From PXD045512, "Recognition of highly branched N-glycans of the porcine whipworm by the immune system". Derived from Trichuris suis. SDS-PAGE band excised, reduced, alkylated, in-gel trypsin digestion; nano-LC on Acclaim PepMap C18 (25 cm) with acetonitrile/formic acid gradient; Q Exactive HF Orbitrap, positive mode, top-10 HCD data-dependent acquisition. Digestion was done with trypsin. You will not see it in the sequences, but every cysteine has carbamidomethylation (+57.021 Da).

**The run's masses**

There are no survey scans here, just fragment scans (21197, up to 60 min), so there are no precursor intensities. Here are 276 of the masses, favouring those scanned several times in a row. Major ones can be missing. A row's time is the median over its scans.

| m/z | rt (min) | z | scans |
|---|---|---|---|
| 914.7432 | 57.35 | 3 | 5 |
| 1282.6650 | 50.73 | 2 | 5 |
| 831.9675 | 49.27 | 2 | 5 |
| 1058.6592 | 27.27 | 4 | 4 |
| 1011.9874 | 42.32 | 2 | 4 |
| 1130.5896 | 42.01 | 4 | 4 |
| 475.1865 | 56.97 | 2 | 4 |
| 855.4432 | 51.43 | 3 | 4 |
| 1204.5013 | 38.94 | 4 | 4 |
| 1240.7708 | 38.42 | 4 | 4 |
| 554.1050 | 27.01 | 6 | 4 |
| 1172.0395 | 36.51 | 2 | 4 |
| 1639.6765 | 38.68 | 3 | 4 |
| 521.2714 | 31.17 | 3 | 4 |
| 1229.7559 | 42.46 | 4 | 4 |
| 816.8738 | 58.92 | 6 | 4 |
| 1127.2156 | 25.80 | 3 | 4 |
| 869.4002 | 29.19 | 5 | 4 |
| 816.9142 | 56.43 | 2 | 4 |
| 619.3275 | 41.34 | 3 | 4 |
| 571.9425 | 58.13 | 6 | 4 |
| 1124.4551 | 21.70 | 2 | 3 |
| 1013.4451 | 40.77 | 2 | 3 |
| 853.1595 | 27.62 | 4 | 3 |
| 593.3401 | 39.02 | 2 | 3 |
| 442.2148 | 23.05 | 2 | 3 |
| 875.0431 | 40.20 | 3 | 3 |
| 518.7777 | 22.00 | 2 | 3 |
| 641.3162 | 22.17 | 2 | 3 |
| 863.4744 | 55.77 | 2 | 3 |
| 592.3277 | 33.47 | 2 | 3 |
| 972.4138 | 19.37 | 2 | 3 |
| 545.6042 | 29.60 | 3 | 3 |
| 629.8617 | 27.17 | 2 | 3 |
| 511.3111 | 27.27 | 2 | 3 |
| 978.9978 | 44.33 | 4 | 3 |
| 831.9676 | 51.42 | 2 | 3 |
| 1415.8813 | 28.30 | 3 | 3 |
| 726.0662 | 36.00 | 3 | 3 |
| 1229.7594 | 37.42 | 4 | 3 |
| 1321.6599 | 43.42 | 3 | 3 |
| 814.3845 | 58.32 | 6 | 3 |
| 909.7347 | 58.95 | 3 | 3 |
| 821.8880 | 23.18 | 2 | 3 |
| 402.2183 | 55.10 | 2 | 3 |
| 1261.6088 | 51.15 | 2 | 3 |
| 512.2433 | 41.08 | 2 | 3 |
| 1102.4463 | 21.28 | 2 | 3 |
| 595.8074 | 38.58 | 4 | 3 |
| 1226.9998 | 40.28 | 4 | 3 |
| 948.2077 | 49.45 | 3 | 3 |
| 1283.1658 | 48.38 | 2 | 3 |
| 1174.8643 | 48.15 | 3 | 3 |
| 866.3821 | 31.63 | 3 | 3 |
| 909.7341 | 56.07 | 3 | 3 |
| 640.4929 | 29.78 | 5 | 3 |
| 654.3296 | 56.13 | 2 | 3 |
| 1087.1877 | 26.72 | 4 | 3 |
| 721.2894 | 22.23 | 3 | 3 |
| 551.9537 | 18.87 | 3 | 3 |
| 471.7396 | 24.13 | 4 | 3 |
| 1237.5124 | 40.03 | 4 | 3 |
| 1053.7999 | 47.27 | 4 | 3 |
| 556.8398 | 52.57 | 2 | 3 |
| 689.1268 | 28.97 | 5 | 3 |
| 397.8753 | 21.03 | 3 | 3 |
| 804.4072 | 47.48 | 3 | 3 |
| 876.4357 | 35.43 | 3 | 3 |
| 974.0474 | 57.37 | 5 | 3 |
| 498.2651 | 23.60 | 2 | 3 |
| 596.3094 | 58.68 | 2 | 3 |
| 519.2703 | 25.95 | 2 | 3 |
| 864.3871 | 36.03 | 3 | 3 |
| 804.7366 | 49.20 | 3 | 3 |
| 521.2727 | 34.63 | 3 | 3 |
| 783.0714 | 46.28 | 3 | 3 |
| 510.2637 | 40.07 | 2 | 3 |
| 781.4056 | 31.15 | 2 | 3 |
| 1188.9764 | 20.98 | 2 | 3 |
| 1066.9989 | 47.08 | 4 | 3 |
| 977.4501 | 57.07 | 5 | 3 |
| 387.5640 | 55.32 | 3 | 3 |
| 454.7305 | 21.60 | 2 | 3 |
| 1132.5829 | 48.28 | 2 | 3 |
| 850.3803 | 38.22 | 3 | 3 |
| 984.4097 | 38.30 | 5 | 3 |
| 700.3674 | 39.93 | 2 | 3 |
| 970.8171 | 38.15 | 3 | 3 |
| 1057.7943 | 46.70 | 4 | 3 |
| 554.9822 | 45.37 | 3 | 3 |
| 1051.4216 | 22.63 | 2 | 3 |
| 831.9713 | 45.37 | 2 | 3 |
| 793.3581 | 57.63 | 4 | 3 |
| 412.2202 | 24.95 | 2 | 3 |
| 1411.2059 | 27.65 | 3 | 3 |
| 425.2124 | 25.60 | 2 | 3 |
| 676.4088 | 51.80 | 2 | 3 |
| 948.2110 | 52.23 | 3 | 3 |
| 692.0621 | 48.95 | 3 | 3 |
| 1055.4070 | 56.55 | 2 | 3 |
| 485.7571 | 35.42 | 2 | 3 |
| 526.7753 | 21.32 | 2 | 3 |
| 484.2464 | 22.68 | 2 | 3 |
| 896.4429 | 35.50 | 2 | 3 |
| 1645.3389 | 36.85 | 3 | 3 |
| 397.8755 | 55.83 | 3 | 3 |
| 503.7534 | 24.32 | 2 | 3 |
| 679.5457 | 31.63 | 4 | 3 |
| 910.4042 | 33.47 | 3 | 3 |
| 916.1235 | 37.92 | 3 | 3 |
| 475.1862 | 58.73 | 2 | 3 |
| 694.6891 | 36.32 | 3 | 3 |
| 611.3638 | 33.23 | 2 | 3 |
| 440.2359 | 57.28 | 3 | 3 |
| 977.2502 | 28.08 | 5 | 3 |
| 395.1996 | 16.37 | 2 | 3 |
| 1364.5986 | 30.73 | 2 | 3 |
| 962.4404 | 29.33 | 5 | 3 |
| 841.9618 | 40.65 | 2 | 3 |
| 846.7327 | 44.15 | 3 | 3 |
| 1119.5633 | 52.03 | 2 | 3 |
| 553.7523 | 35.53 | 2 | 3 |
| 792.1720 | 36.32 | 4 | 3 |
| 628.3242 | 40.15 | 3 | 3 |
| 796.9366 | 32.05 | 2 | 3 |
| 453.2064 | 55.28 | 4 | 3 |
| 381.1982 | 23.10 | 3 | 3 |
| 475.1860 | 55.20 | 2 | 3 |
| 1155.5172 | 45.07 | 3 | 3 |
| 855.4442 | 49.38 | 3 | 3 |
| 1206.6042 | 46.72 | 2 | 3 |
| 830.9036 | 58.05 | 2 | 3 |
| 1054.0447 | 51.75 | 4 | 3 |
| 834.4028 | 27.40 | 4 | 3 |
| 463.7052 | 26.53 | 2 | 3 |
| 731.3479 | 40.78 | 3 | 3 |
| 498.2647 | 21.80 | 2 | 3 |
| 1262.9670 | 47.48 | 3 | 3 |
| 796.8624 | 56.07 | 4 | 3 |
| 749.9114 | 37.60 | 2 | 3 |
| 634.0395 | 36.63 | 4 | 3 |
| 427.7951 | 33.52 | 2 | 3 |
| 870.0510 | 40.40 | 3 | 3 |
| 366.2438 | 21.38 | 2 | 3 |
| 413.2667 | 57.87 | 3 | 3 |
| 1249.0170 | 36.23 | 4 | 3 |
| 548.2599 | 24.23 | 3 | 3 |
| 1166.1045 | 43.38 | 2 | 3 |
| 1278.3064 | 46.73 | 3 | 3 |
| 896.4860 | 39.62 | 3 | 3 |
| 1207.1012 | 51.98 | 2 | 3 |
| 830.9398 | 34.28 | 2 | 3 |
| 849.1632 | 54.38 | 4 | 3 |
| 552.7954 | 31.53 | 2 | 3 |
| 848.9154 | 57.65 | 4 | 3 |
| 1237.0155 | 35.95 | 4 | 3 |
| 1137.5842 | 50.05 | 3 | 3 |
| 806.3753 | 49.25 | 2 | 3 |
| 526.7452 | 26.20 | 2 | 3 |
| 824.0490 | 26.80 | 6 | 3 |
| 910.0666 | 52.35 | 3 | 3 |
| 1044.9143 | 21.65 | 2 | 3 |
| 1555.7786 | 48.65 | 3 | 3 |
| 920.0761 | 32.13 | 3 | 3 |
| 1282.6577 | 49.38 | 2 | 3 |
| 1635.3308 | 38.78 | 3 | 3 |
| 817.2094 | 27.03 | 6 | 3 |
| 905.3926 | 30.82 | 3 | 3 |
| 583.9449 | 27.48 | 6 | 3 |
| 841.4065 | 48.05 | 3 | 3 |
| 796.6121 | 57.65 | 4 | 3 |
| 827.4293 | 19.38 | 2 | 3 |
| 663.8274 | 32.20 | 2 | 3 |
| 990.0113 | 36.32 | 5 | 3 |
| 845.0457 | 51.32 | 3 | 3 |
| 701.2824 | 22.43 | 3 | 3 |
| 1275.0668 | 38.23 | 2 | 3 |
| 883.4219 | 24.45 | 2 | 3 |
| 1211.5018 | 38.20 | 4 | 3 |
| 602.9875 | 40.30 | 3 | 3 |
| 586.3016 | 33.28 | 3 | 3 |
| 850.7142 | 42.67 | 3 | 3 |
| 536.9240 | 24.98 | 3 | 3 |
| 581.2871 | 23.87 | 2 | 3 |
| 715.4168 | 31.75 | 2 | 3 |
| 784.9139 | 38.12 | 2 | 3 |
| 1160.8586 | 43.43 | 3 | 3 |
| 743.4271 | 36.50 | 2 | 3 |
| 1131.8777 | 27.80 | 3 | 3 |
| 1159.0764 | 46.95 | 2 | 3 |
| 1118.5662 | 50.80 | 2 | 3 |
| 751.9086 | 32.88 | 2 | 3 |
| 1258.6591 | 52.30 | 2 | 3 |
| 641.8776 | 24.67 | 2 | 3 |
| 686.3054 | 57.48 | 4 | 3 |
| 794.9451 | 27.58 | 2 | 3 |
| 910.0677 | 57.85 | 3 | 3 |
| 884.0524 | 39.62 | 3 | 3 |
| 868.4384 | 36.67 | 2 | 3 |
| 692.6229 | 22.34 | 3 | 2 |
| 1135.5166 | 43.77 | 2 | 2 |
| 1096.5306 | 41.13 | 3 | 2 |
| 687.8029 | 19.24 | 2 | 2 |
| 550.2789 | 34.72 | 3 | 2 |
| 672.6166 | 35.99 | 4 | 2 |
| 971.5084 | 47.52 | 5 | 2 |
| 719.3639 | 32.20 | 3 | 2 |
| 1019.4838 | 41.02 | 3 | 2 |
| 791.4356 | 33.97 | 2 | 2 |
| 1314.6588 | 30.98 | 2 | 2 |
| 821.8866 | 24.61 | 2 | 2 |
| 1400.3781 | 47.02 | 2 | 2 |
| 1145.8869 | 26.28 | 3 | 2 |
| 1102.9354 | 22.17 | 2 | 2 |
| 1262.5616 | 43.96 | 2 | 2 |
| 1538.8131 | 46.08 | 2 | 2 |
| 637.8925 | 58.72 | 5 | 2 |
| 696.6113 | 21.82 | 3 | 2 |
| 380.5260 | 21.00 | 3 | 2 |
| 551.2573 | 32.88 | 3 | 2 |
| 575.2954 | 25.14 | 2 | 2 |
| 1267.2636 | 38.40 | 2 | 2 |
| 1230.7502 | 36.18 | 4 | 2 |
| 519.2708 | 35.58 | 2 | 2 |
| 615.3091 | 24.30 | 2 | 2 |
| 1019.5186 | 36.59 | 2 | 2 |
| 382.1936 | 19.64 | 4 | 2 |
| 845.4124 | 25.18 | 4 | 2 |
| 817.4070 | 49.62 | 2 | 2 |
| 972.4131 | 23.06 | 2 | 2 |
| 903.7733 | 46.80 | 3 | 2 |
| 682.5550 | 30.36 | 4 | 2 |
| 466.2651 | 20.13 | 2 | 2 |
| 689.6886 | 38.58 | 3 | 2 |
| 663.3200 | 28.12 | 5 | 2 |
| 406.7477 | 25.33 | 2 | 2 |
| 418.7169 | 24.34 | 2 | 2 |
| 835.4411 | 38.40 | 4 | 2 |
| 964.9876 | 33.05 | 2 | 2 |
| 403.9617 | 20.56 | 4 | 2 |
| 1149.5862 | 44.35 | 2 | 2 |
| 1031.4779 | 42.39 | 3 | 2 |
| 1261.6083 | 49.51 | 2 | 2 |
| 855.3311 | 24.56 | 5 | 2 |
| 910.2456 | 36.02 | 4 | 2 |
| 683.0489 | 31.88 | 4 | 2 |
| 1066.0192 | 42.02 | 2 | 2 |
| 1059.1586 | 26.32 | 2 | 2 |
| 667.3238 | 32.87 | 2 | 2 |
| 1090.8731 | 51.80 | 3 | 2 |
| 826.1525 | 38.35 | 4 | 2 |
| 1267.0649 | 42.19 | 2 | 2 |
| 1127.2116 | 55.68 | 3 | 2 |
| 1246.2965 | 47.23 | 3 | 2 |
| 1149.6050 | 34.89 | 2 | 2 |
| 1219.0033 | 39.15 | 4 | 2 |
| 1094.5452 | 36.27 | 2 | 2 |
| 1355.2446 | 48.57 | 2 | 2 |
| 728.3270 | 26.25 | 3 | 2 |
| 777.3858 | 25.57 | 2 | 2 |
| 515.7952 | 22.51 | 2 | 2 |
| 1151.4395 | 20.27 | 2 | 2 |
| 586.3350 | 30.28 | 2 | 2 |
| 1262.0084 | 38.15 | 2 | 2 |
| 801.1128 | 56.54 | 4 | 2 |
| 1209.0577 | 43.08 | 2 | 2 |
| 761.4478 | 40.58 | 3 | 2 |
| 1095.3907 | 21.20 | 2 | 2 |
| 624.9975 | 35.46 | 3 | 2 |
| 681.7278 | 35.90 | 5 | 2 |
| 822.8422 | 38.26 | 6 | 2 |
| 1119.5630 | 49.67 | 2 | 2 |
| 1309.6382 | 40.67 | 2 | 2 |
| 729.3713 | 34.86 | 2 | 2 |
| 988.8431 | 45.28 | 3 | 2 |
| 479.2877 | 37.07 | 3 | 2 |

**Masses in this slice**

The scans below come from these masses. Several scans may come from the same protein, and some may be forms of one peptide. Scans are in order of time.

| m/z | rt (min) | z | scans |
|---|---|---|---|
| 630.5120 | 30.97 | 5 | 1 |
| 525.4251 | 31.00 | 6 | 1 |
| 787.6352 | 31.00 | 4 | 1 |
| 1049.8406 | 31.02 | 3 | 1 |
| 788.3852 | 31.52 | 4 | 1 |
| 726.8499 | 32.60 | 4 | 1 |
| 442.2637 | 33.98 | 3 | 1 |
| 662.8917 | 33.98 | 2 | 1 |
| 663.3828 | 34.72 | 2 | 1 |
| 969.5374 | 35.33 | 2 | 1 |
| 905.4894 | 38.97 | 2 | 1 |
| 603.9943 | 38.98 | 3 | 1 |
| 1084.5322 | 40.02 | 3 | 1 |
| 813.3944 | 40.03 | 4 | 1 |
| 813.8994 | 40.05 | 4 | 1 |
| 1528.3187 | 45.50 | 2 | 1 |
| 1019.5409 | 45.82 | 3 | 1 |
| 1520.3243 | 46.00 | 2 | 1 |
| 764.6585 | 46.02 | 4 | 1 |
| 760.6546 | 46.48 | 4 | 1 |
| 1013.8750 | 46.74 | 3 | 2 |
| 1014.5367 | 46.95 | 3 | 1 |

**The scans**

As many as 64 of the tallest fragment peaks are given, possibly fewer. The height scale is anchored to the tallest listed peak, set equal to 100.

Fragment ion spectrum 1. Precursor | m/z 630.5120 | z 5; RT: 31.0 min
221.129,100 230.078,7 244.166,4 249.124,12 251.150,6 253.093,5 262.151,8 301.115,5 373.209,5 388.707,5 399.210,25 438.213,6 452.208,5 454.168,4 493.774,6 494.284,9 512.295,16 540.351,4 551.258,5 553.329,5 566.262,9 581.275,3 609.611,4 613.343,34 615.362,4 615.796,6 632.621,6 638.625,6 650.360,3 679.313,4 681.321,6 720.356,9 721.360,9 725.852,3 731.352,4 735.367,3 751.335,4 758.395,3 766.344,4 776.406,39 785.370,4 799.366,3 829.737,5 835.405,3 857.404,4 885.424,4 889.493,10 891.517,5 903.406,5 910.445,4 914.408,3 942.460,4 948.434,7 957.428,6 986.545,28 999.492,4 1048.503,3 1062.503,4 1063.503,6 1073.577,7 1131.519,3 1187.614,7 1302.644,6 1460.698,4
Plausible peptides:
* TFGDGALHQSHIDVMVHDNSPLYTIHSR selected as M+1 [0.98]
Marked peaks: a(2) at 221.13 | int(DN) at 230.08 | b(2) at 249.12 | int(LH) at 251.15 | int(HD) at 253.09 | y(2) at 262.15 | int(GDGA) at 301.12 | y(6)(2+) at 388.71 | y(3) at 399.21 | int(HDNS) at 454.17 | y(8)(2+) at 493.77 | y(4)-H2O at 494.28 | y(4) at 512.30 | y(5) at 613.34 | b(13)-H2O(2+) at 681.32 | y(12)(2+) at 720.36 | y(6)-H2O at 758.40 | y(6) at 776.41 | y(14)(2+) at 835.41 | y(7) at 889.49 | y(16)(2+) at 942.46 | y(8) at 986.55 | y(9) at 1073.58 | y(10) at 1187.61 | y(11) at 1302.64 | b(14)-H2O at 1460.70

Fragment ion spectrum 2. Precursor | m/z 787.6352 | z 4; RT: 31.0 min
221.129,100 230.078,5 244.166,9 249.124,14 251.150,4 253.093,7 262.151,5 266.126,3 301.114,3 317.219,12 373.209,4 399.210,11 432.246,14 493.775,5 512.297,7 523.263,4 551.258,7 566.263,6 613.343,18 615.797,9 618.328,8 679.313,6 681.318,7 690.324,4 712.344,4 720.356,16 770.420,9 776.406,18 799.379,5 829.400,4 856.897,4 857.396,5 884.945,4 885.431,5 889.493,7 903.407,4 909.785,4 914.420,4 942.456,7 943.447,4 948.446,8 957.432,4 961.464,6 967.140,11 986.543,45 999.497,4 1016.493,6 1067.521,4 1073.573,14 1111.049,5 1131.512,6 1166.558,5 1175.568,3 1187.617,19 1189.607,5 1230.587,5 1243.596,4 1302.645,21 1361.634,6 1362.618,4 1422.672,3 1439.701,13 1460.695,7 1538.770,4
Plausible peptides:
* TFGDGALHQSHIDVMVHDNSPLYTIHSR [0.99]
Marked peaks: a(2) at 221.13 | int(DN) at 230.08 | b(2) at 249.12 | int(LH) at 251.15 | int(HD) at 253.09 | y(2) at 262.15 | int(HQ) at 266.13 | int(GDGA) at 301.11 | y(3) at 399.21 | y(8)(2+) at 493.78 | y(4) at 512.30 | y(5) at 613.34 | b(13)-H2O(2+) at 681.32 | b(13)(2+) at 690.32 | y(12)(2+) at 720.36 | y(6) at 776.41 | b(8) at 799.38 | y(21)(3+) at 829.40 | y(15)(2+) at 884.95 | y(7) at 889.49 | y(24)(3+) at 909.79 | y(16)(2+) at 942.46 | y(26)(3+) at 967.14 | y(8) at 986.54 | y(18)(2+) at 1067.52 | y(9) at 1073.57 | y(19)(2+) at 1111.05 | y(20)-NH3(2+) at 1166.56 | y(10) at 1187.62 | y(21)(2+) at 1243.60 | y(11) at 1302.65 | b(13)-H2O at 1361.63 | b(13)-NH3 at 1362.62 | y(12)-NH3 at 1422.67 | y(12) at 1439.70 | b(14)-H2O at 1460.70 | y(13) at 1538.77

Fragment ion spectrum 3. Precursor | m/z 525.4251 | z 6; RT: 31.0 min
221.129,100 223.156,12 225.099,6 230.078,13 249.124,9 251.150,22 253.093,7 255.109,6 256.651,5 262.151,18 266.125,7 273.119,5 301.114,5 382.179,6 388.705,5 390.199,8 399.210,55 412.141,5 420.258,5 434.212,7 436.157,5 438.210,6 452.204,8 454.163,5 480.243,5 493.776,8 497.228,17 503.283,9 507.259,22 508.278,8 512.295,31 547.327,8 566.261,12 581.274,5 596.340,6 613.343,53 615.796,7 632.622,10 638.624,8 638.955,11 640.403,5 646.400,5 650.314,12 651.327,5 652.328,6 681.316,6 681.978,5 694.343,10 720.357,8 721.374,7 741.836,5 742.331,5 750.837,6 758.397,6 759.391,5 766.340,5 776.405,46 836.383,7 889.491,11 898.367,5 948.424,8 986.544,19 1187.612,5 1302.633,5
Same neutral mass as scan 2, at another charge and at about the same time. Recurring here: that scan's y(4), y(5), y(6), y(7), y(8), y(8)(2+), y(10) and y(12)(2+).
Plausible peptides:
* TFGDGALHQSHIDVMVHDNSPLYTIHSR [0.90]
Marked peaks: a(2) at 221.13 | int(LH-CO) at 223.16 | int(SH) at 225.10 | int(DN) at 230.08 | b(2) at 249.12 | int(LH) at 251.15 | int(HD) at 253.09 | y(4)(2+) at 256.65 | y(2) at 262.15 | int(HQ) at 266.13 | int(GDGA) at 301.11 | y(3)-NH3 at 382.18 | y(6)(2+) at 388.71 | y(3) at 399.21 | y(8)(2+) at 493.78 | y(4) at 512.30 | y(5) at 613.34 | b(13)-H2O(2+) at 681.32 | y(12)(2+) at 720.36 | y(6)-H2O at 758.40 | y(6) at 776.41 | y(7) at 889.49 | y(8) at 986.54 | y(10) at 1187.61

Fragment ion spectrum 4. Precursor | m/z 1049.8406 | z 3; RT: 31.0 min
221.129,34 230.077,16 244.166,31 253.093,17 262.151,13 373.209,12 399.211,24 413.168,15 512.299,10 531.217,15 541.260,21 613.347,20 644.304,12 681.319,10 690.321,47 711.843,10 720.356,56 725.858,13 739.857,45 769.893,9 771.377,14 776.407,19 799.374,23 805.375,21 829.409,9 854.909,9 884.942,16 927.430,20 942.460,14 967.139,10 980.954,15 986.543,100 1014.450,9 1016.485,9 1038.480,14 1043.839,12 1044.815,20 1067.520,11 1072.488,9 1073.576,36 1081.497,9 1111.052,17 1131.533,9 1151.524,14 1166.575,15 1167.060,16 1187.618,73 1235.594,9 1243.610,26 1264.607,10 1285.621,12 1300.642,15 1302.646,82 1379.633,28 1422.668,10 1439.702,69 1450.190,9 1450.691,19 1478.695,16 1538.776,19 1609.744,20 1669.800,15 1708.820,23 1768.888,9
Same neutral mass as scan 3, in a different charge state and at about the same time. Recurring here: that scan's y(2), y(3), y(4), y(5), y(6), y(8), y(10) and y(12)(2+).
Plausible peptides:
* TFGDGALHQSHIDVMVHDNSPLYTIHSR [0.99]
Marked peaks: a(2) at 221.13 | int(DN) at 230.08 | int(HD) at 253.09 | y(2) at 262.15 | y(3) at 399.21 | y(4) at 512.30 | b(6)-H2O at 531.22 | y(5) at 613.35 | b(7)-H2O at 644.30 | b(13)-H2O(2+) at 681.32 | b(13)(2+) at 690.32 | y(12)-NH3(2+) at 711.84 | y(12)(2+) at 720.36 | b(14)(2+) at 739.86 | y(13)(2+) at 769.89 | a(8) at 771.38 | y(6) at 776.41 | b(8) at 799.37 | b(15)(2+) at 805.38 | b(16)(2+) at 854.91 | y(15)(2+) at 884.94 | b(9) at 927.43 | y(16)(2+) at 942.46 | y(26)(3+) at 967.14 | b(18)(2+) at 980.95 | y(8) at 986.54 | p-H2O(3+) at 1043.84 | y(18)(2+) at 1067.52 | b(20)-H2O(2+) at 1072.49 | y(9) at 1073.58 | b(20)(2+) at 1081.50 | y(19)(2+) at 1111.05 | b(11) at 1151.52 | y(20)-NH3(2+) at 1166.58 | y(10) at 1187.62 | y(21)(2+) at 1243.61 | b(12) at 1264.61 | y(11)-NH3 at 1285.62 | y(11) at 1302.65 | b(13) at 1379.63 | y(12)-NH3 at 1422.67 | y(12) at 1439.70 | y(26)(2+) at 1450.19 | y(26)(2+) M+1 at 1450.69 | b(14) at 1478.70 | y(13) at 1538.78 | b(15) at 1609.74 | y(14) at 1669.80 | b(16) at 1708.82 | y(15) at 1768.89

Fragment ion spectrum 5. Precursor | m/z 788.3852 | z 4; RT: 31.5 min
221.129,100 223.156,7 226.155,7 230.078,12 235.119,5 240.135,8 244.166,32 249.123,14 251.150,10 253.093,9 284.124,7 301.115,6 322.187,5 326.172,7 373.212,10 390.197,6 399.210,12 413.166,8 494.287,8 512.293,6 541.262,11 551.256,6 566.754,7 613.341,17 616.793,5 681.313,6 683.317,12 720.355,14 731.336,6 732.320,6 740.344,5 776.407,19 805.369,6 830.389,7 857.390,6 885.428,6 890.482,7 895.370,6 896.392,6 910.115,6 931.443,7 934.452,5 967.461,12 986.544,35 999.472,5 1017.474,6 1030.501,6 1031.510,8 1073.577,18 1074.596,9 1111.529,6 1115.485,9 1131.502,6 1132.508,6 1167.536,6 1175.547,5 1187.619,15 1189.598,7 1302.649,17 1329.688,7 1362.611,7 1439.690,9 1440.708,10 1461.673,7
Plausible peptides:
* TFGDGALHQSHIDVMVHDNSPLYTIHSR selected as M+3 [0.85]
* TFGDGALHQ[+0.9840]SHIDVMVHDNSPLYTIHSR selected as M+2 [0.05]
The extra dalton could be deamidation or an isotope peak.
Marked peaks (first sequence): a(2) at 221.13 | int(LH-CO) at 223.16 | int(DN) at 230.08 | b(2) at 249.12 | int(LH) at 251.15 | int(HD) at 253.09 | int(GDGA) at 301.12 | int(ALH) at 322.19 | y(3) at 399.21 | y(4)-H2O at 494.29 | y(4) at 512.29 | y(5) at 613.34 | b(13)-H2O(2+) at 681.31 | y(12)(2+) at 720.36 | b(14)-NH3(2+) at 731.34 | y(6) at 776.41 | b(15)(2+) at 805.37 | y(8) at 986.54 | y(9) at 1073.58 | y(10) at 1187.62 | y(11) at 1302.65 | b(13)-NH3 at 1362.61 | y(12) at 1439.69 | b(14)-NH3 at 1461.67

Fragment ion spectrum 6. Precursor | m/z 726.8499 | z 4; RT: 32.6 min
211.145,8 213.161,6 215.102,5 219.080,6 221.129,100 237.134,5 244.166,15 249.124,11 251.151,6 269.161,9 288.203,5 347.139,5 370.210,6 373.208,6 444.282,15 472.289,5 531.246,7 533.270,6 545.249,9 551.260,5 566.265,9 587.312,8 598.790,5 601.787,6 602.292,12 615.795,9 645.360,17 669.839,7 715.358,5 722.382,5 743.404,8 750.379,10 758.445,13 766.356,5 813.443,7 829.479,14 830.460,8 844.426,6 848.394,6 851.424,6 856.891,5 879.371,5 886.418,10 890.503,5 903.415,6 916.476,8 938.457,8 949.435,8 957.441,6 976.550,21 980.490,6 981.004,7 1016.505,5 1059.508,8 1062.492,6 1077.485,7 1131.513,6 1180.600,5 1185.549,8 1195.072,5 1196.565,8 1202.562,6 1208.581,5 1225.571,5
Compared with scan 4, the neutral mass is about 243.13 Da lighter. Moved by the same mass: scan 4's y(5) to 370.21 (y(3) here), y(6) to 533.27 (y(4) here), y(8) to 743.40 (y(6) here), y(11) to 1059.51 (y(9) here), y(12) to 1196.57 (y(10) here).
Plausible peptides:
* TFGDGALHQSHIDVMVHDNSPLYTIH [0.90]
Marked peaks: a(2) at 221.13 | b(2) at 249.12 | y(2)-H2O at 251.15 | y(2) at 269.16 | y(3) at 370.21 | y(4) at 533.27 | y(10)(2+) at 598.79 | y(6) at 743.40 | y(17)-H2O(2+) at 980.49 | y(9) at 1059.51 | y(10) at 1196.57

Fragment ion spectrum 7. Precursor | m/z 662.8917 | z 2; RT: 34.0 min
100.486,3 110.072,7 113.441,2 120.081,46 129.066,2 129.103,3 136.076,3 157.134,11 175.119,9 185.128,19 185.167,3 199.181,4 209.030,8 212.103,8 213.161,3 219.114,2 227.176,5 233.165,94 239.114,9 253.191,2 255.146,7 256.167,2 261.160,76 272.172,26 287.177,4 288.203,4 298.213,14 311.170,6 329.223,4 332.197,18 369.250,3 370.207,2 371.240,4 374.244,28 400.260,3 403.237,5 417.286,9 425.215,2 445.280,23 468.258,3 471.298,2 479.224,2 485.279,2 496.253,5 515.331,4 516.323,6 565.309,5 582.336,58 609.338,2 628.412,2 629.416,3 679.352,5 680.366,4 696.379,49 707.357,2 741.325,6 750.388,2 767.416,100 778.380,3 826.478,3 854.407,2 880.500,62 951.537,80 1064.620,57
Plausible peptides:
* FIIAIANPNVPR [0.99]
Marked peaks: imm F at 120.08 | int(IA-CO) at 157.13 | y(1) at 175.12 | int(IA) at 185.13 | int(II-CO) at 199.18 | int(NP) at 212.10 | int(II) at 227.18 | a(2) at 233.17 | y(2)-NH3 at 255.15 | int(AIA) at 256.17 | b(2) at 261.16 | y(2) at 272.17 | int(IIA) at 298.21 | int(PNV) at 311.17 | int(IAIA) at 369.25 | int(AIAN) at 370.21 | y(3) at 371.24 | b(3) at 374.24 | a(4) at 417.29 | int(NPNV) at 425.22 | b(4) at 445.28 | y(4)-NH3 at 468.26 | y(4) at 485.28 | y(5)-NH3 at 565.31 | y(5) at 582.34 | y(6)-NH3 at 679.35 | y(6) at 696.38 | y(7)-NH3 at 750.39 | y(7) at 767.42 | y(8) at 880.50 | y(9) at 951.54 | y(10) at 1064.62

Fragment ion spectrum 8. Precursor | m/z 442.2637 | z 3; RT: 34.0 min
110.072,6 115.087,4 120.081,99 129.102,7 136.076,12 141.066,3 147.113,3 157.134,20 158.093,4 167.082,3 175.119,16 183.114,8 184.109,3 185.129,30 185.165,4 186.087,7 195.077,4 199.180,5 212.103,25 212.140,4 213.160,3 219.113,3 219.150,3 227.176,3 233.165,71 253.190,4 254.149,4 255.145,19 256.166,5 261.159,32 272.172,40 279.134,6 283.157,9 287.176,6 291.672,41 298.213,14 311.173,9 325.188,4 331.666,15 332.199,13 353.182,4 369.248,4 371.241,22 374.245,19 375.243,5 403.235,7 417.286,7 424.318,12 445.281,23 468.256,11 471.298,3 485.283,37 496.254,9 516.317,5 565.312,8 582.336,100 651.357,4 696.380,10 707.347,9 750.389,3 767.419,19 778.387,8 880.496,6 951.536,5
Same neutral mass as scan 7, in a different charge state and at about the same time. The peaks in common include scan 7's y(2), y(3), y(4), y(5), y(6), y(7), y(8) and y(9).
Plausible peptides:
* FIIAIANPNVPR [0.99]
Marked peaks: imm F at 120.08 | int(IA-CO) at 157.13 | y(1)-NH3 at 158.09 | y(1) at 175.12 | int(NP-CO) at 184.11 | int(IA) at 185.13 | int(AN) at 186.09 | int(II-CO) at 199.18 | int(NP) at 212.10 | int(II) at 227.18 | a(2) at 233.17 | y(2)-NH3 at 255.15 | int(AIA) at 256.17 | b(2) at 261.16 | y(2) at 272.17 | y(5)-NH3(2+) at 283.16 | y(5)(2+) at 291.67 | int(IIA) at 298.21 | int(PNV) at 311.17 | int(IAIA) at 369.25 | y(3) at 371.24 | b(3) at 374.25 | a(4) at 417.29 | b(4) at 445.28 | y(4)-NH3 at 468.26 | y(4) at 485.28 | y(5)-NH3 at 565.31 | y(5) at 582.34 | y(6) at 696.38 | y(7)-NH3 at 750.39 | y(7) at 767.42 | y(8) at 880.50 | y(9) at 951.54

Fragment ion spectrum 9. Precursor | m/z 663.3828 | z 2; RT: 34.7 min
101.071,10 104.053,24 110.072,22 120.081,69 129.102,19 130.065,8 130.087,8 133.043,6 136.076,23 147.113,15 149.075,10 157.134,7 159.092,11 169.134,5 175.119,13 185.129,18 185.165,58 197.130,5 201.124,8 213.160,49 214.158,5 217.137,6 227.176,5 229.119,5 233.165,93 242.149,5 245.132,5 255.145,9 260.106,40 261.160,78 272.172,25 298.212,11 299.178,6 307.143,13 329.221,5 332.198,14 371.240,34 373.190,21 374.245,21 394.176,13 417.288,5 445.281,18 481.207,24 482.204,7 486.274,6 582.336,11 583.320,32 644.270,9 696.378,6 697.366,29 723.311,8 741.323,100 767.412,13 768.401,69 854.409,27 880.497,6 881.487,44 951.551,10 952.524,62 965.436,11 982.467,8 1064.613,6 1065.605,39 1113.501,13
Against scan 8, this peptide measures about 0.98 Da heavier. Recurring here: that scan's b(2), b(3), b(4), y(1), y(2) and y(3). Moved by the same mass: that scan's y(5) to 583.32, y(6) to 697.37, y(7) to 768.40, y(8) to 881.49, y(9) to 952.52.
Plausible peptides:
* FIIAIANPN[+0.9840]VPR [0.95]
Marked peaks: imm F at 120.08 | int(IA-CO) at 157.13 | int(VP-CO) at 169.13 | y(1) at 175.12 | int(IA) at 185.13 | int(VP) at 197.13 | int(II) at 227.18 | a(2) at 233.17 | y(2)-NH3 at 255.15 | b(2) at 261.16 | y(2) at 272.17 | int(IIA) at 298.21 | y(3) at 371.24 | b(3) at 374.25 | a(4) at 417.29 | b(4) at 445.28 | y(5) at 583.32 | y(6) at 697.37 | y(7) at 768.40 | y(8) at 881.49 | y(9) at 952.52 | y(10) at 1065.61

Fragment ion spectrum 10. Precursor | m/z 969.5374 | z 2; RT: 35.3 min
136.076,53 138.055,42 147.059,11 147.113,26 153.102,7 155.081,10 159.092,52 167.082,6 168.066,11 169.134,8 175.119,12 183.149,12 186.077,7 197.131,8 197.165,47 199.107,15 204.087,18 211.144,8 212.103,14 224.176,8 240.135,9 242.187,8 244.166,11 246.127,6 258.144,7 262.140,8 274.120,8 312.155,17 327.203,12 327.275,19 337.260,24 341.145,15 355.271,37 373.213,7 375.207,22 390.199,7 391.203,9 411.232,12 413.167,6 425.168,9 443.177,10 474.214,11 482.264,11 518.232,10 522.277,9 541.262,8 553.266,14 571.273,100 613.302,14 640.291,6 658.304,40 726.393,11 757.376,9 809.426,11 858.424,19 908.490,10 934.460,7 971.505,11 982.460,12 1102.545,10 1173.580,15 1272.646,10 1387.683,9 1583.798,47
Plausible peptides:
* KIIPVDVAMLTVSPPDDK [0.99]
Marked peaks: y(1) at 147.11 | int(IP-CO) at 183.15 | int(IP) at 211.14 | b(2)-H2O at 224.18 | b(2) at 242.19 | y(2) at 262.14 | int(PVD) at 312.16 | a(3) at 327.28 | b(3)-H2O at 337.26 | b(3) at 355.27 | int(PPDD) at 425.17 | int(PVDVA) at 482.26 | y(5)-H2O at 553.27 | y(5) at 571.27 | int(PVDVAM) at 613.30 | y(6)-H2O at 640.29 | y(6) at 658.30 | y(7) at 757.38 | y(8) at 858.42 | y(9) at 971.51 | y(10) at 1102.55 | y(11) at 1173.58 | y(12) at 1272.65 | y(13) at 1387.68 | y(15) at 1583.80

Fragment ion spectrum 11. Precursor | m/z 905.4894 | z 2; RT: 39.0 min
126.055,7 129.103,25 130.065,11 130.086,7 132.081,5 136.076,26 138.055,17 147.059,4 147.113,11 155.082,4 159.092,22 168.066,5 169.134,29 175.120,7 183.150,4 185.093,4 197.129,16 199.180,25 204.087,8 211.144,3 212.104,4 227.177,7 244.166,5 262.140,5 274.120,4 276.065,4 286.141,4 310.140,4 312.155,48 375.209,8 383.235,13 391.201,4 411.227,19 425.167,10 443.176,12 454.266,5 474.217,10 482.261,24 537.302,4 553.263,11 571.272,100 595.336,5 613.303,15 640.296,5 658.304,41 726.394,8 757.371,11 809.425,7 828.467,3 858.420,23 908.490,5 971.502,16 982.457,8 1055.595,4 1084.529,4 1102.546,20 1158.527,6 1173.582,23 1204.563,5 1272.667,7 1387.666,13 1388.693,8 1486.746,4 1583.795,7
Relative to scan 10, the neutral mass is about 128.10 Da lighter. Shared peaks include that scan's y(6), y(7), y(8), y(9), y(10), y(11), y(13) and y(15). Shifted by that mass: that scan's b(3) to 227.18 (b(2) here).
Plausible peptides:
* IIPVDVAMLTVSPPDDK [0.99]
Marked peaks: y(1)-H2O at 129.10 | y(1)-NH3 at 130.09 | y(1) at 147.11 | int(PV-CO) at 169.13 | int(IP-CO) at 183.15 | int(SP) at 185.09 | int(PV) at 197.13 | a(2) at 199.18 | int(IP) at 211.14 | b(2) at 227.18 | y(2) at 262.14 | int(DVA) at 286.14 | int(PPD) at 310.14 | int(PVD) at 312.16 | int(PVDV) at 411.23 | int(PPDD) at 425.17 | y(4) at 474.22 | int(PVDVA) at 482.26 | y(5)-H2O at 553.26 | y(5) at 571.27 | int(PVDVAM) at 613.30 | y(6)-H2O at 640.30 | y(6) at 658.30 | y(7) at 757.37 | y(8) at 858.42 | y(9) at 971.50 | y(10)-H2O at 1084.53 | y(10) at 1102.55 | y(11) at 1173.58 | y(13) at 1387.67 | y(14) at 1486.75 | y(15) at 1583.80

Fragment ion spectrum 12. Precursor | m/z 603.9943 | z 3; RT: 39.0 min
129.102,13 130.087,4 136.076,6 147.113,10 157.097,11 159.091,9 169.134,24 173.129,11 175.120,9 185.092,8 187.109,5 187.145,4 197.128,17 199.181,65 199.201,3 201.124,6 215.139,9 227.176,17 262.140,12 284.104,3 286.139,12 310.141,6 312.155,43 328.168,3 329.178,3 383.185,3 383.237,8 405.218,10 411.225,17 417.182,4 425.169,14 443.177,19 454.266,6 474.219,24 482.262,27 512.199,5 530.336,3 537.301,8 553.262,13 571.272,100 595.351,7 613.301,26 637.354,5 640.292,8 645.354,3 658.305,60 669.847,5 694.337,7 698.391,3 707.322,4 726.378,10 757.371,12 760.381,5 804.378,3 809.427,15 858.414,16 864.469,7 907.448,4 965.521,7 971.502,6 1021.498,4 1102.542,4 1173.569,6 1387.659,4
Same neutral mass as scan 11, at another charge and at about the same time. Shared peaks include scan 11's y(5), y(6), y(7), y(8), y(9), y(10), y(11) and y(13).
Plausible peptides:
* IIPVDVAMLTVSPPDDK [0.99]
Marked peaks: y(1)-H2O at 129.10 | y(1)-NH3 at 130.09 | y(1) at 147.11 | int(SP-CO) at 157.10 | int(PV-CO) at 169.13 | int(TV-CO) at 173.13 | int(SP) at 185.09 | int(VS) at 187.11 | int(LT-CO) at 187.15 | int(PV) at 197.13 | a(2) at 199.18 | int(TV) at 201.12 | int(LT) at 215.14 | b(2) at 227.18 | y(2) at 262.14 | y(5)(2+) at 286.14 | int(PPD) at 310.14 | int(PVD) at 312.16 | int(PVDV) at 411.23 | int(DVAM) at 417.18 | int(PPDD) at 425.17 | y(4) at 474.22 | int(PVDVA) at 482.26 | y(5)-H2O at 553.26 | y(5) at 571.27 | int(PVDVAM) at 613.30 | y(6)-H2O at 640.29 | y(6) at 658.31 | y(13)(2+) at 694.34 | y(7) at 757.37 | y(8) at 858.41 | y(9) at 971.50 | y(10) at 1102.54 | y(11) at 1173.57 | y(13) at 1387.66

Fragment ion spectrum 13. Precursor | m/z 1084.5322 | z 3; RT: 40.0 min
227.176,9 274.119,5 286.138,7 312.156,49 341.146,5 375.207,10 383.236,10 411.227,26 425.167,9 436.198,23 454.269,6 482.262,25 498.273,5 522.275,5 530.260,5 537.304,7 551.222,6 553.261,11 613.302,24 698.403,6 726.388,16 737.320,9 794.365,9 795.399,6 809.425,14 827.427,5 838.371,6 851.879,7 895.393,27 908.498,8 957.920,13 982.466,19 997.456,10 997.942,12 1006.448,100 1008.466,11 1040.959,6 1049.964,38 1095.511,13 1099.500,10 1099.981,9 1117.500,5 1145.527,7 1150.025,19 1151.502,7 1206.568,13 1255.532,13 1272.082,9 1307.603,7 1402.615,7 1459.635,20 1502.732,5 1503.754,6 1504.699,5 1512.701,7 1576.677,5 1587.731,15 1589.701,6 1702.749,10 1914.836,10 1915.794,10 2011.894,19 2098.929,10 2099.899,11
Plausible peptides:
* IIPVDVAMLTVSPPDDKGFCSLGTSVDCTR selected as M+1 [0.99]
Marked peaks: b(2) at 227.18 | int(DVA) at 286.14 | int(PVD) at 312.16 | int(PVDV) at 411.23 | int(PPDD) at 425.17 | y(3) at 436.20 | int(PVDVA) at 482.26 | y(4) at 551.22 | int(PPDDK) at 553.26 | int(PVDVAM) at 613.30 | y(6) at 737.32 | y(14)(2+) at 794.37 | y(7) at 838.37 | y(15)(2+) at 851.88 | y(8) at 895.39 | y(17)(2+) at 957.92 | y(18)-H2O(2+) at 997.46 | y(18)-NH3(2+) at 997.94 | y(18)(2+) at 1006.45 | y(9) at 1008.47 | y(19)-H2O(2+) at 1040.96 | y(19)(2+) at 1049.96 | y(10) at 1095.51 | y(20)(2+) at 1099.50 | y(21)(2+) at 1150.03 | y(22)(2+) at 1206.57 | y(11) at 1255.53 | y(23)(2+) at 1272.08 | y(24)(2+) at 1307.60 | y(12) at 1402.62 | y(13) at 1459.64 | y(28)(2+) at 1512.70 | y(14) at 1587.73 | y(15) at 1702.75 | y(17) at 1914.84 | y(18) at 2011.89 | y(19) at 2098.93

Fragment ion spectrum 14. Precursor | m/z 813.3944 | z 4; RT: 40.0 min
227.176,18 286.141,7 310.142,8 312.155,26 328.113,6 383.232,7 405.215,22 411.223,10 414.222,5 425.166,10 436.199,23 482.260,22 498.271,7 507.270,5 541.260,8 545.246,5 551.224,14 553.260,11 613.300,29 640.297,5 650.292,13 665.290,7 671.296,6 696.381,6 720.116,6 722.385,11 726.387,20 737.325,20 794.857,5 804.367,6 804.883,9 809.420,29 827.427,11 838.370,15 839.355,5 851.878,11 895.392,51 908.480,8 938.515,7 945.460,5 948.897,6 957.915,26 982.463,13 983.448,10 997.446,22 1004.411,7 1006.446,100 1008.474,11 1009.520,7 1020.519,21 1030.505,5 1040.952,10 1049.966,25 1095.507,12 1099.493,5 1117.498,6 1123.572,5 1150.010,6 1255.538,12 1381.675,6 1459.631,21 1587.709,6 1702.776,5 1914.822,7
Compared with scan 11, this peptide measures about 1440.58 Da heavier. Shared peaks include scan 11's b(2). Moved by the same mass: scan 11's y(1) to 1587.71 (y(14) here), y(4) to 1914.82 (y(17) here).
Plausible peptides:
* IIPVDVAMLTVSPPDDKGFCSLGTSVDCTR [0.90]
Marked peaks: b(2) at 227.18 | int(DVA) at 286.14 | int(PPD) at 310.14 | int(PVD) at 312.16 | int(PDD) at 328.11 | int(PVDV) at 411.22 | int(PPDD) at 425.17 | y(3) at 436.20 | int(PVDVA) at 482.26 | y(4) at 551.22 | int(PPDDK) at 553.26 | int(PVDVAM) at 613.30 | y(5) at 650.29 | y(18)(3+) at 671.30 | y(6) at 737.33 | y(7) at 838.37 | y(15)(2+) at 851.88 | y(8) at 895.39 | y(17)(2+) at 957.92 | y(18)-H2O(2+) at 997.45 | y(18)(2+) at 1006.45 | y(9) at 1008.47 | y(19)-H2O(2+) at 1040.95 | y(19)(2+) at 1049.97 | y(10) at 1095.51 | y(20)(2+) at 1099.49 | y(21)(2+) at 1150.01 | y(11) at 1255.54 | y(13) at 1459.63 | y(14) at 1587.71 | y(17) at 1914.82

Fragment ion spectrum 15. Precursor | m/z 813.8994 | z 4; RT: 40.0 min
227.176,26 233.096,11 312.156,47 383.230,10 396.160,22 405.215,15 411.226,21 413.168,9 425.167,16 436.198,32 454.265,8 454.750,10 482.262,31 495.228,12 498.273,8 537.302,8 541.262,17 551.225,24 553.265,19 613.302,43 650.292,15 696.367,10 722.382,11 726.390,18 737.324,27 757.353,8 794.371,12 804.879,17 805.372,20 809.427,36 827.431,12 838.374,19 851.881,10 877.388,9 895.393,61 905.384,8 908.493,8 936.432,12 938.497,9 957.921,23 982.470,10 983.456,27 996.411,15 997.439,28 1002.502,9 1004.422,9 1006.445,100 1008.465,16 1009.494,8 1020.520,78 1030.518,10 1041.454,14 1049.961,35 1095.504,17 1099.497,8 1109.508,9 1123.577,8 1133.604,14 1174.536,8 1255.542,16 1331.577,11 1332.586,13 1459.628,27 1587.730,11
Plausible peptides:
* IIPVDVAMLTVSPPDDKGFCSLGTSVDCTR selected as M+2 [0.99]
Marked peaks: b(2) at 227.18 | int(PVD) at 312.16 | int(PVDV) at 411.23 | int(PPDD) at 425.17 | y(3) at 436.20 | int(PVDVA) at 482.26 | y(4) at 551.23 | int(PPDDK) at 553.27 | int(PVDVAM) at 613.30 | y(5) at 650.29 | y(6) at 737.32 | y(14)(2+) at 794.37 | y(7) at 838.37 | y(15)(2+) at 851.88 | y(8)-H2O at 877.39 | y(8) at 895.39 | y(17)(2+) at 957.92 | y(18)-H2O(2+) at 997.44 | y(18)(2+) at 1006.45 | y(19)-NH3(2+) at 1041.45 | y(19)(2+) at 1049.96 | y(10) at 1095.50 | y(20)(2+) at 1099.50 | y(11) at 1255.54 | y(13) at 1459.63 | y(14) at 1587.73

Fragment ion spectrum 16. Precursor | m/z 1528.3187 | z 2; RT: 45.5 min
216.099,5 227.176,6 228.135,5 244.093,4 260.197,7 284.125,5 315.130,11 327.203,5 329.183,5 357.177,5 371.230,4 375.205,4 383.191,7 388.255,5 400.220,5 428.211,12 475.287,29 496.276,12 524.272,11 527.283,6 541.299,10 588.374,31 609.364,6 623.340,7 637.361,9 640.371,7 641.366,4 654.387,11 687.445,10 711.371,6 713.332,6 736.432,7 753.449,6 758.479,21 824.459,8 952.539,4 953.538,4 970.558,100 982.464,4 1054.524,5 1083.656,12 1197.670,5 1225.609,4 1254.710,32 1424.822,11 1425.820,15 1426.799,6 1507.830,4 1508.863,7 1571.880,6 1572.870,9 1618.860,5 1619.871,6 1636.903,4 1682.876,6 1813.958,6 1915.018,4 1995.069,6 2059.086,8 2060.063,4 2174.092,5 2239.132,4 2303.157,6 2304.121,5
Plausible peptides:
* LIAENLVEDGSTLQ[+0.9840]M[+15.9949]GIGNIPDAVLSQLK [0.80]
* LIAENLVEDGSTLQM[+15.9949]GIGNIPDAVLSQLK selected as M+1 [0.10]
The extra dalton could be deamidation or an isotope peak.
Marked peaks (first sequence): int(SQ) at 216.10 | b(2) at 227.18 | int(NL) at 228.14 | int(EN) at 244.09 | y(2) at 260.20 | int(PDA) at 284.13 | int(AEN) at 315.13 | int(NLV) at 327.20 | int(LSQ) at 329.18 | int(ENL) at 357.18 | y(3)-NH3 at 371.23 | int(PDAV) at 383.19 | y(3) at 388.26 | int(IAEN) at 428.21 | y(4) at 475.29 | int(PDAVL) at 496.28 | b(5)-NH3 at 524.27 | b(5) at 541.30 | y(5) at 588.37 | b(6)-NH3 at 637.36 | b(6) at 654.39 | y(6) at 687.45 | b(7)-NH3 at 736.43 | b(7) at 753.45 | y(7) at 758.48 | y(9)-H2O at 952.54 | y(9)-NH3 at 953.54 | y(9) at 970.56 | b(10) at 1054.52 | y(10) at 1083.66 | y(11) at 1197.67 | b(12)-NH3 at 1225.61 | y(12) at 1254.71 | y(14) at 1424.82 | y(14) M+1 at 1425.82 | y(16)-CH4SO at 1636.90 | y(16)-H2O at 1682.88 | y(17) at 1813.96 | y(18) at 1915.02 | y(20)-CH4SO at 1995.07 | y(20) at 2059.09 | y(21) at 2174.09 | y(22) at 2303.16

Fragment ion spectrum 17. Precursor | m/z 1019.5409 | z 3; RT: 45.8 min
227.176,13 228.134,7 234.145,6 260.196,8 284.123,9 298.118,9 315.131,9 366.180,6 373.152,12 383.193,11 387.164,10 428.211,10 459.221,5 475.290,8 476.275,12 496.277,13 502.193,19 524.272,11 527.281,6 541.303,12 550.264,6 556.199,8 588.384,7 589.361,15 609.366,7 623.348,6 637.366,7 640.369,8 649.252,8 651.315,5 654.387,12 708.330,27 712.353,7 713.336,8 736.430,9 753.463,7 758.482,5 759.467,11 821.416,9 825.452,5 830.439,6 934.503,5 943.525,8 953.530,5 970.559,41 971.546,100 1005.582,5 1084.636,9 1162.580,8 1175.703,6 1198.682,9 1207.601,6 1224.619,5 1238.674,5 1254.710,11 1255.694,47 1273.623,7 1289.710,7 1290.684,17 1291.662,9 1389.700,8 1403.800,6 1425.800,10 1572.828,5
Plausible peptides:
* LIAENLVEDGSTLQM[+15.9949]GIGNIPDAVLSQ[+0.9840]LK selected as M+1 [0.90]
Marked peaks: b(2) at 227.18 | int(NL) at 228.13 | y(2) at 260.20 | int(AEN) at 315.13 | int(PDAV) at 383.19 | y(4) at 476.28 | int(PDAVL) at 496.28 | b(5)-NH3 at 524.27 | b(5) at 541.30 | y(5) at 589.36 | b(6)-NH3 at 637.37 | b(6) at 654.39 | b(7)-NH3 at 736.43 | b(7) at 753.46 | y(7) at 759.47 | y(9)-H2O at 953.53 | y(9) at 971.55 | y(10) at 1084.64 | y(11) at 1198.68 | b(12)-H2O at 1224.62 | y(12)-NH3 at 1238.67 | y(12) at 1255.69 | y(14) at 1425.80 | y(15) at 1572.83

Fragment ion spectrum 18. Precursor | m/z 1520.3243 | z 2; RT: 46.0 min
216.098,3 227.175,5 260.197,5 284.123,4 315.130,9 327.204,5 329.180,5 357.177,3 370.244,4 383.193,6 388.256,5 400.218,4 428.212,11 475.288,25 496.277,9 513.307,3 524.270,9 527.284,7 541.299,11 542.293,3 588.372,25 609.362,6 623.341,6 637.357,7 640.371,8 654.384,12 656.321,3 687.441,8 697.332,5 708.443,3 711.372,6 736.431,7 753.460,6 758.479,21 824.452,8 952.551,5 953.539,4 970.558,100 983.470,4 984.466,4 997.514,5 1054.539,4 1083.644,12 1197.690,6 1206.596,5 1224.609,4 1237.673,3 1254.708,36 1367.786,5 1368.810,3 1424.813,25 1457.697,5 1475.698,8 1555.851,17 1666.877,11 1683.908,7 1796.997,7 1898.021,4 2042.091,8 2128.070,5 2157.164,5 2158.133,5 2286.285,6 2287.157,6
Plausible peptides:
* LIAENLVEDGSTLQMGIGNIPDAVLSQLK selected as M+1 [0.90]
Marked peaks: int(SQ) at 216.10 | b(2) at 227.18 | y(2) at 260.20 | int(PDA) at 284.12 | int(AEN) at 315.13 | int(NLV) at 327.20 | int(LSQ) at 329.18 | int(ENL) at 357.18 | y(3)-H2O at 370.24 | int(PDAV) at 383.19 | y(3) at 388.26 | int(IAEN) at 428.21 | y(4) at 475.29 | int(PDAVL) at 496.28 | a(5) at 513.31 | b(5)-NH3 at 524.27 | b(5) at 541.30 | y(5) at 588.37 | b(6)-NH3 at 637.36 | b(6) at 654.38 | y(6) at 687.44 | b(7)-NH3 at 736.43 | b(7) at 753.46 | y(7) at 758.48 | y(9)-H2O at 952.55 | y(9)-NH3 at 953.54 | y(9) at 970.56 | b(9) at 997.51 | b(10) at 1054.54 | y(10) at 1083.64 | y(11) at 1197.69 | b(12)-H2O at 1224.61 | y(12)-NH3 at 1237.67 | y(12) at 1254.71 | y(13) at 1367.79 | y(14) at 1424.81 | y(15) at 1555.85 | y(16)-NH3 at 1666.88 | y(16) at 1683.91 | y(17) at 1797.00 | y(20) at 2042.09

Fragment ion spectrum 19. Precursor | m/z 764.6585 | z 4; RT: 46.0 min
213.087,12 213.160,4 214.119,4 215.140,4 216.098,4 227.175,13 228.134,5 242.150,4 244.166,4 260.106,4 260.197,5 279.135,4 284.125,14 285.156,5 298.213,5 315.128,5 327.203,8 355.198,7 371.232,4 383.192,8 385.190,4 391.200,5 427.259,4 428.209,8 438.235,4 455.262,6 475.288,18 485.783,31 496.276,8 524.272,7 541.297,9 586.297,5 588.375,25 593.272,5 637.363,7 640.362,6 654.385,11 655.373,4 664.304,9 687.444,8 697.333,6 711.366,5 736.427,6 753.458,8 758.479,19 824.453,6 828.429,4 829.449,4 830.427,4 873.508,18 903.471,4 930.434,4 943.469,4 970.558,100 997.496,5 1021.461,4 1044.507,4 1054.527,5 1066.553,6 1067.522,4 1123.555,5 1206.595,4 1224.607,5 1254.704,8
Plausible peptides:
* LIAENLVEDGSTLQM[+15.9949]GIGNIPDAVLSQLK selected as M+1 [0.98]
Marked peaks: int(PD) at 213.09 | int(LV) at 213.16 | int(TL) at 215.14 | int(SQ) at 216.10 | b(2) at 227.18 | int(NL) at 228.13 | int(LQ) at 242.15 | y(2) at 260.20 | int(PDA) at 284.13 | int(IGN) at 285.16 | b(3) at 298.21 | int(AEN) at 315.13 | int(NLV) at 327.20 | y(3)-NH3 at 371.23 | int(PDAV) at 383.19 | b(4) at 427.26 | y(4) at 475.29 | y(9)(2+) at 485.78 | int(PDAVL) at 496.28 | b(5)-NH3 at 524.27 | b(5) at 541.30 | y(5) at 588.38 | b(6)-NH3 at 637.36 | b(6) at 654.39 | y(6) at 687.44 | b(7)-NH3 at 736.43 | b(7) at 753.46 | y(7) at 758.48 | y(8) at 873.51 | y(9) at 970.56 | b(11)-H2O at 1123.56 | b(12)-H2O at 1224.61 | y(12) at 1254.70

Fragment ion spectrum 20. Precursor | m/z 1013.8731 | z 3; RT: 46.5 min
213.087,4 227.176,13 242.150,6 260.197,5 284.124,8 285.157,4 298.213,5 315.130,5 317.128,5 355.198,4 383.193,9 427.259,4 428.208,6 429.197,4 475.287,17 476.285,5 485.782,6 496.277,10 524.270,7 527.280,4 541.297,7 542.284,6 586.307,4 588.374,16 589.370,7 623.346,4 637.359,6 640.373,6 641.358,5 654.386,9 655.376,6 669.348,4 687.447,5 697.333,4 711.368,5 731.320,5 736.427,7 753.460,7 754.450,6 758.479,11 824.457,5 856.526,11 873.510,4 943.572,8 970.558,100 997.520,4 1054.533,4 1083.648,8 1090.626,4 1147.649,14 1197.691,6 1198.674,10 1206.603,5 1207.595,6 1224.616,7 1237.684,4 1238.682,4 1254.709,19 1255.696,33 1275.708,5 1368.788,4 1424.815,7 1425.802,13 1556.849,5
Plausible peptides:
* LIAENLVEDGSTLQMGIGN[+0.9840]IPDAVLSQLK [0.95]
Marked peaks: int(PD) at 213.09 | b(2) at 227.18 | int(LQ) at 242.15 | y(2) at 260.20 | int(PDA) at 284.12 | b(3) at 298.21 | int(AEN) at 315.13 | int(QMG) at 317.13 | int(GN[+0.9840]IP) at 383.19 | b(4) at 427.26 | y(4) at 475.29 | y(9)(2+) at 485.78 | int(PDAVL) at 496.28 | b(5)-NH3 at 524.27 | b(5) at 541.30 | y(5) at 588.37 | b(6)-NH3 at 637.36 | b(6) at 654.39 | y(6) at 687.45 | b(7)-NH3 at 736.43 | b(7) at 753.46 | y(7) at 758.48 | y(8) at 873.51 | y(9) at 970.56 | b(9) at 997.52 | b(10) at 1054.53 | y(10) at 1083.65 | y(11) at 1198.67 | b(12)-H2O at 1224.62 | y(12)-H2O at 1237.68 | y(12)-NH3 at 1238.68 | y(12) at 1255.70 | y(13) at 1368.79 | y(14) at 1425.80 | y(15) at 1556.85

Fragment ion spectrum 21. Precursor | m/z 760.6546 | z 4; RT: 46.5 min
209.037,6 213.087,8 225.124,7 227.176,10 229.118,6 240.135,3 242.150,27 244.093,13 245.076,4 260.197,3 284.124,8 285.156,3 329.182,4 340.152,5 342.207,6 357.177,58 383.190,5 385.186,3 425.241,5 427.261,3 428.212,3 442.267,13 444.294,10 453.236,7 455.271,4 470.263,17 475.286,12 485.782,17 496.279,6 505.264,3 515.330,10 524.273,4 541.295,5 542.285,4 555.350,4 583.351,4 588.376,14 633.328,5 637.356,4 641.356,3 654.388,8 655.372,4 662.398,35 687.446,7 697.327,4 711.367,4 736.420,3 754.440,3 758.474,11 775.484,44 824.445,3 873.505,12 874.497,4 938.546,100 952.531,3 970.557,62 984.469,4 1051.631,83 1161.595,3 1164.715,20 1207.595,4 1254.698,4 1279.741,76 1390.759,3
The same neutral mass as scan 20, at another charge and at about the same time. A modification may sit on another residue here, which would move the fragments between the two sites. Recurring here: scan 20's y(2), y(4), y(5), y(6), y(7), y(8), y(9) and y(9)(2+).
Plausible peptides:
* LIAEN[+0.9840]LVEDGSTLQMGIGNIPDAVLSQLK [0.55]
* LIAENLVEDGSTLQ[+0.9840]MGIGNIPDAVLSQLK [0.20]
* LIAENLVEDGSTLQMGIGNIPDAVLSQLK selected as M+1 [0.05]
Marked peaks (first sequence): b(2) at 227.18 | y(2) at 260.20 | int(PDA) at 284.12 | int(IGN) at 285.16 | int(LSQ) at 329.18 | int(PDAV) at 383.19 | b(4) at 427.26 | int(LSQL) at 442.27 | y(4) at 475.29 | y(9)(2+) at 485.78 | int(PDAVL) at 496.28 | b(5)-H2O at 524.27 | b(5) at 542.29 | y(5) at 588.38 | b(6)-H2O at 637.36 | b(6) at 655.37 | y(6) at 687.45 | b(7)-H2O at 736.42 | b(7) at 754.44 | y(7) at 758.47 | y(8) at 873.51 | y(9)-H2O at 952.53 | y(9) at 970.56 | y(12) at 1254.70

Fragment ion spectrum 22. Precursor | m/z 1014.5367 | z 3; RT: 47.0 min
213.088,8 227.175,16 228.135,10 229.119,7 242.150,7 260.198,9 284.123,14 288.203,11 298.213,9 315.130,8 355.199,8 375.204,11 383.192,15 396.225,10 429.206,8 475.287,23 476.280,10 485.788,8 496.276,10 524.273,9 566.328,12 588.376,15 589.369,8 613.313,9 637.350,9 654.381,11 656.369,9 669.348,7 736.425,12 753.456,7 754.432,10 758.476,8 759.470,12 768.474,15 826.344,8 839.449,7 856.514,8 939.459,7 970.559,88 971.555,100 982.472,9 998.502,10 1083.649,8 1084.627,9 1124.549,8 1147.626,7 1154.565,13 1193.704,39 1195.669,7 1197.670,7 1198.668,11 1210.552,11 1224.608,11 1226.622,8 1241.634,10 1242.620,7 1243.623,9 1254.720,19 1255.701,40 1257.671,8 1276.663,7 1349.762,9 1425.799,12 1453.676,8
Plausible peptides:
* LIAENLVEDGSTLQMGIGN[+0.9840]IPDAVLSQLK selected as M+2 [0.90]
Marked peaks: b(2) at 227.18 | int(GIG) at 228.14 | y(2) at 260.20 | int(PDA) at 284.12 | b(3) at 298.21 | int(AEN) at 315.13 | int(GN[+0.9840]IP) at 383.19 | y(4) at 475.29 | y(9)(2+) at 485.79 | int(PDAVL) at 496.28 | b(5)-NH3 at 524.27 | y(5) at 588.38 | b(6)-NH3 at 637.35 | b(6) at 654.38 | b(7)-NH3 at 736.43 | b(7) at 753.46 | y(7) at 758.48 | y(9) at 970.56 | y(9) M+1 at 971.56 | y(10) at 1083.65 | b(11)-NH3 at 1124.55 | y(11) at 1198.67 | b(12)-H2O at 1224.61 | y(24)-NH3(2+) at 1241.63 | b(12) at 1242.62 | b(12) M+1 at 1243.62 | y(12) at 1255.70 | y(14) at 1425.80

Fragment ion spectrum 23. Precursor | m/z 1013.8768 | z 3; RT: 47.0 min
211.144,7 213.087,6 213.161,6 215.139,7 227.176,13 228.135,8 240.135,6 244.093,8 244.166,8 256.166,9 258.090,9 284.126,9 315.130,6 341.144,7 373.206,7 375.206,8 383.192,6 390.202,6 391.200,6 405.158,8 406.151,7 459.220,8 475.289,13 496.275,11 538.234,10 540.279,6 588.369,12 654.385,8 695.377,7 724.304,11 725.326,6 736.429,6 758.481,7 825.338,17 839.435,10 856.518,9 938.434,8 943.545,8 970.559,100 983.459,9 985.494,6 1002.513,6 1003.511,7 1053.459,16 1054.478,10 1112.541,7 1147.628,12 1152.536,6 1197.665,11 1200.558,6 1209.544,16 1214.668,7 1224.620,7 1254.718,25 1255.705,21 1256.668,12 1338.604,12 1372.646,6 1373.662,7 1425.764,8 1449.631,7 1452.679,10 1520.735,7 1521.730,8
Plausible peptides:
* LIAENLVEDGSTLQMGIGNIPDAVLSQLK selected as M+1 [0.85]
Marked peaks: b(2) at 227.18 | int(GIG) at 228.14 | int(PDA) at 284.13 | int(AEN) at 315.13 | int(PDAV) at 383.19 | y(4) at 475.29 | int(PDAVL) at 496.28 | y(5) at 588.37 | b(6) at 654.39 | b(7)-NH3 at 736.43 | y(7) at 758.48 | y(9) at 970.56 | b(12)-H2O at 1224.62 | y(12) at 1254.72

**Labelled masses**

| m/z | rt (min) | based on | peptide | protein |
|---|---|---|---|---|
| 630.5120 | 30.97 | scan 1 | TFGDGALHQSHIDVMVHDNSPLYTIHSR selected as M+1 | Uncharacterized protein (A0A085MKZ7) |
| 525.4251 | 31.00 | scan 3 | TFGDGALHQSHIDVMVHDNSPLYTIHSR | Uncharacterized protein (A0A085MKZ7) |
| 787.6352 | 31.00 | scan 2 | TFGDGALHQSHIDVMVHDNSPLYTIHSR | Uncharacterized protein (A0A085MKZ7) |
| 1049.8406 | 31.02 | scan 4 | TFGDGALHQSHIDVMVHDNSPLYTIHSR | Uncharacterized protein (A0A085MKZ7) |
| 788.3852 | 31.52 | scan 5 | TFGDGALHQSHIDVMVHDNSPLYTIHSR selected as M+3 | Uncharacterized protein (A0A085MKZ7) |
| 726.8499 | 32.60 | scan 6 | TFGDGALHQSHIDVMVHDNSPLYTIH | Uncharacterized protein (A0A085MKZ7) |
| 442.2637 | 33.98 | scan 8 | FIIAIANPNVPR | Uncharacterized protein (A0A085MKZ7) |
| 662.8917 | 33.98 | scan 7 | FIIAIANPNVPR | Uncharacterized protein (A0A085MKZ7) |
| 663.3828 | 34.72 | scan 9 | FIIAIANPN[+0.9840]VPR | Uncharacterized protein (A0A085MKZ7) |
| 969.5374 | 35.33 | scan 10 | KIIPVDVAMLTVSPPDDK | Uncharacterized protein (A0A085MKZ7) |
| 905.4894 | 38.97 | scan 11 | IIPVDVAMLTVSPPDDK | Uncharacterized protein (A0A085MKZ7) |
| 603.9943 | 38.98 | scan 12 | IIPVDVAMLTVSPPDDK | Uncharacterized protein (A0A085MKZ7) |
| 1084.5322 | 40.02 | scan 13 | IIPVDVAMLTVSPPDDKGFCSLGTSVDCTR selected as M+1 | Uncharacterized protein (A0A085MKZ7) |
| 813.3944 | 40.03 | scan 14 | IIPVDVAMLTVSPPDDKGFCSLGTSVDCTR | Uncharacterized protein (A0A085MKZ7) |
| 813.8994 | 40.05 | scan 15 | IIPVDVAMLTVSPPDDKGFCSLGTSVDCTR selected as M+2 | Uncharacterized protein (A0A085MKZ7) |
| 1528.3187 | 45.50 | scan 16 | LIAENLVEDGSTLQ[+0.9840]M[+15.9949]GIGNIPDAVLSQLK (uncertain) | Uncharacterized protein (A0A085MKZ7) |
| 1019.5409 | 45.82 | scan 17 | LIAENLVEDGSTLQM[+15.9949]GIGNIPDAVLSQ[+0.9840]LK selected as M+1 | Uncharacterized protein (A0A085MKZ7) |
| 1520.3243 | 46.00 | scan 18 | LIAENLVEDGSTLQMGIGNIPDAVLSQLK selected as M+1 | Uncharacterized protein (A0A085MKZ7) |
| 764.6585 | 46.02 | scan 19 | LIAENLVEDGSTLQM[+15.9949]GIGNIPDAVLSQLK selected as M+1 | Uncharacterized protein (A0A085MKZ7) |
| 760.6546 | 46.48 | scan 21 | LIAEN[+0.9840]LVEDGSTLQMGIGNIPDAVLSQLK (modification uncertain) | Uncharacterized protein (A0A085MKZ7) |
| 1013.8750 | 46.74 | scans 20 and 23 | LIAENLVEDGSTLQMGIGN[+0.9840]IPDAVLSQLK | Uncharacterized protein (A0A085MKZ7) |
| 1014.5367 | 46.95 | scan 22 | LIAENLVEDGSTLQMGIGN[+0.9840]IPDAVLSQLK selected as M+2 | Uncharacterized protein (A0A085MKZ7) |

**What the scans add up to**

- Scans 1, 2, 3, 4, 5, 6, 7, 8, 9, 10, 11, 12, 13, 14, 15, 16, 17, 18, 19, 20, 21, 22 and 23: 7 peptides of Uncharacterized protein (M513_01126, A0A085MKZ7). These scans cover residues 143-173, 181-220 and 232-260 of its 469 residues.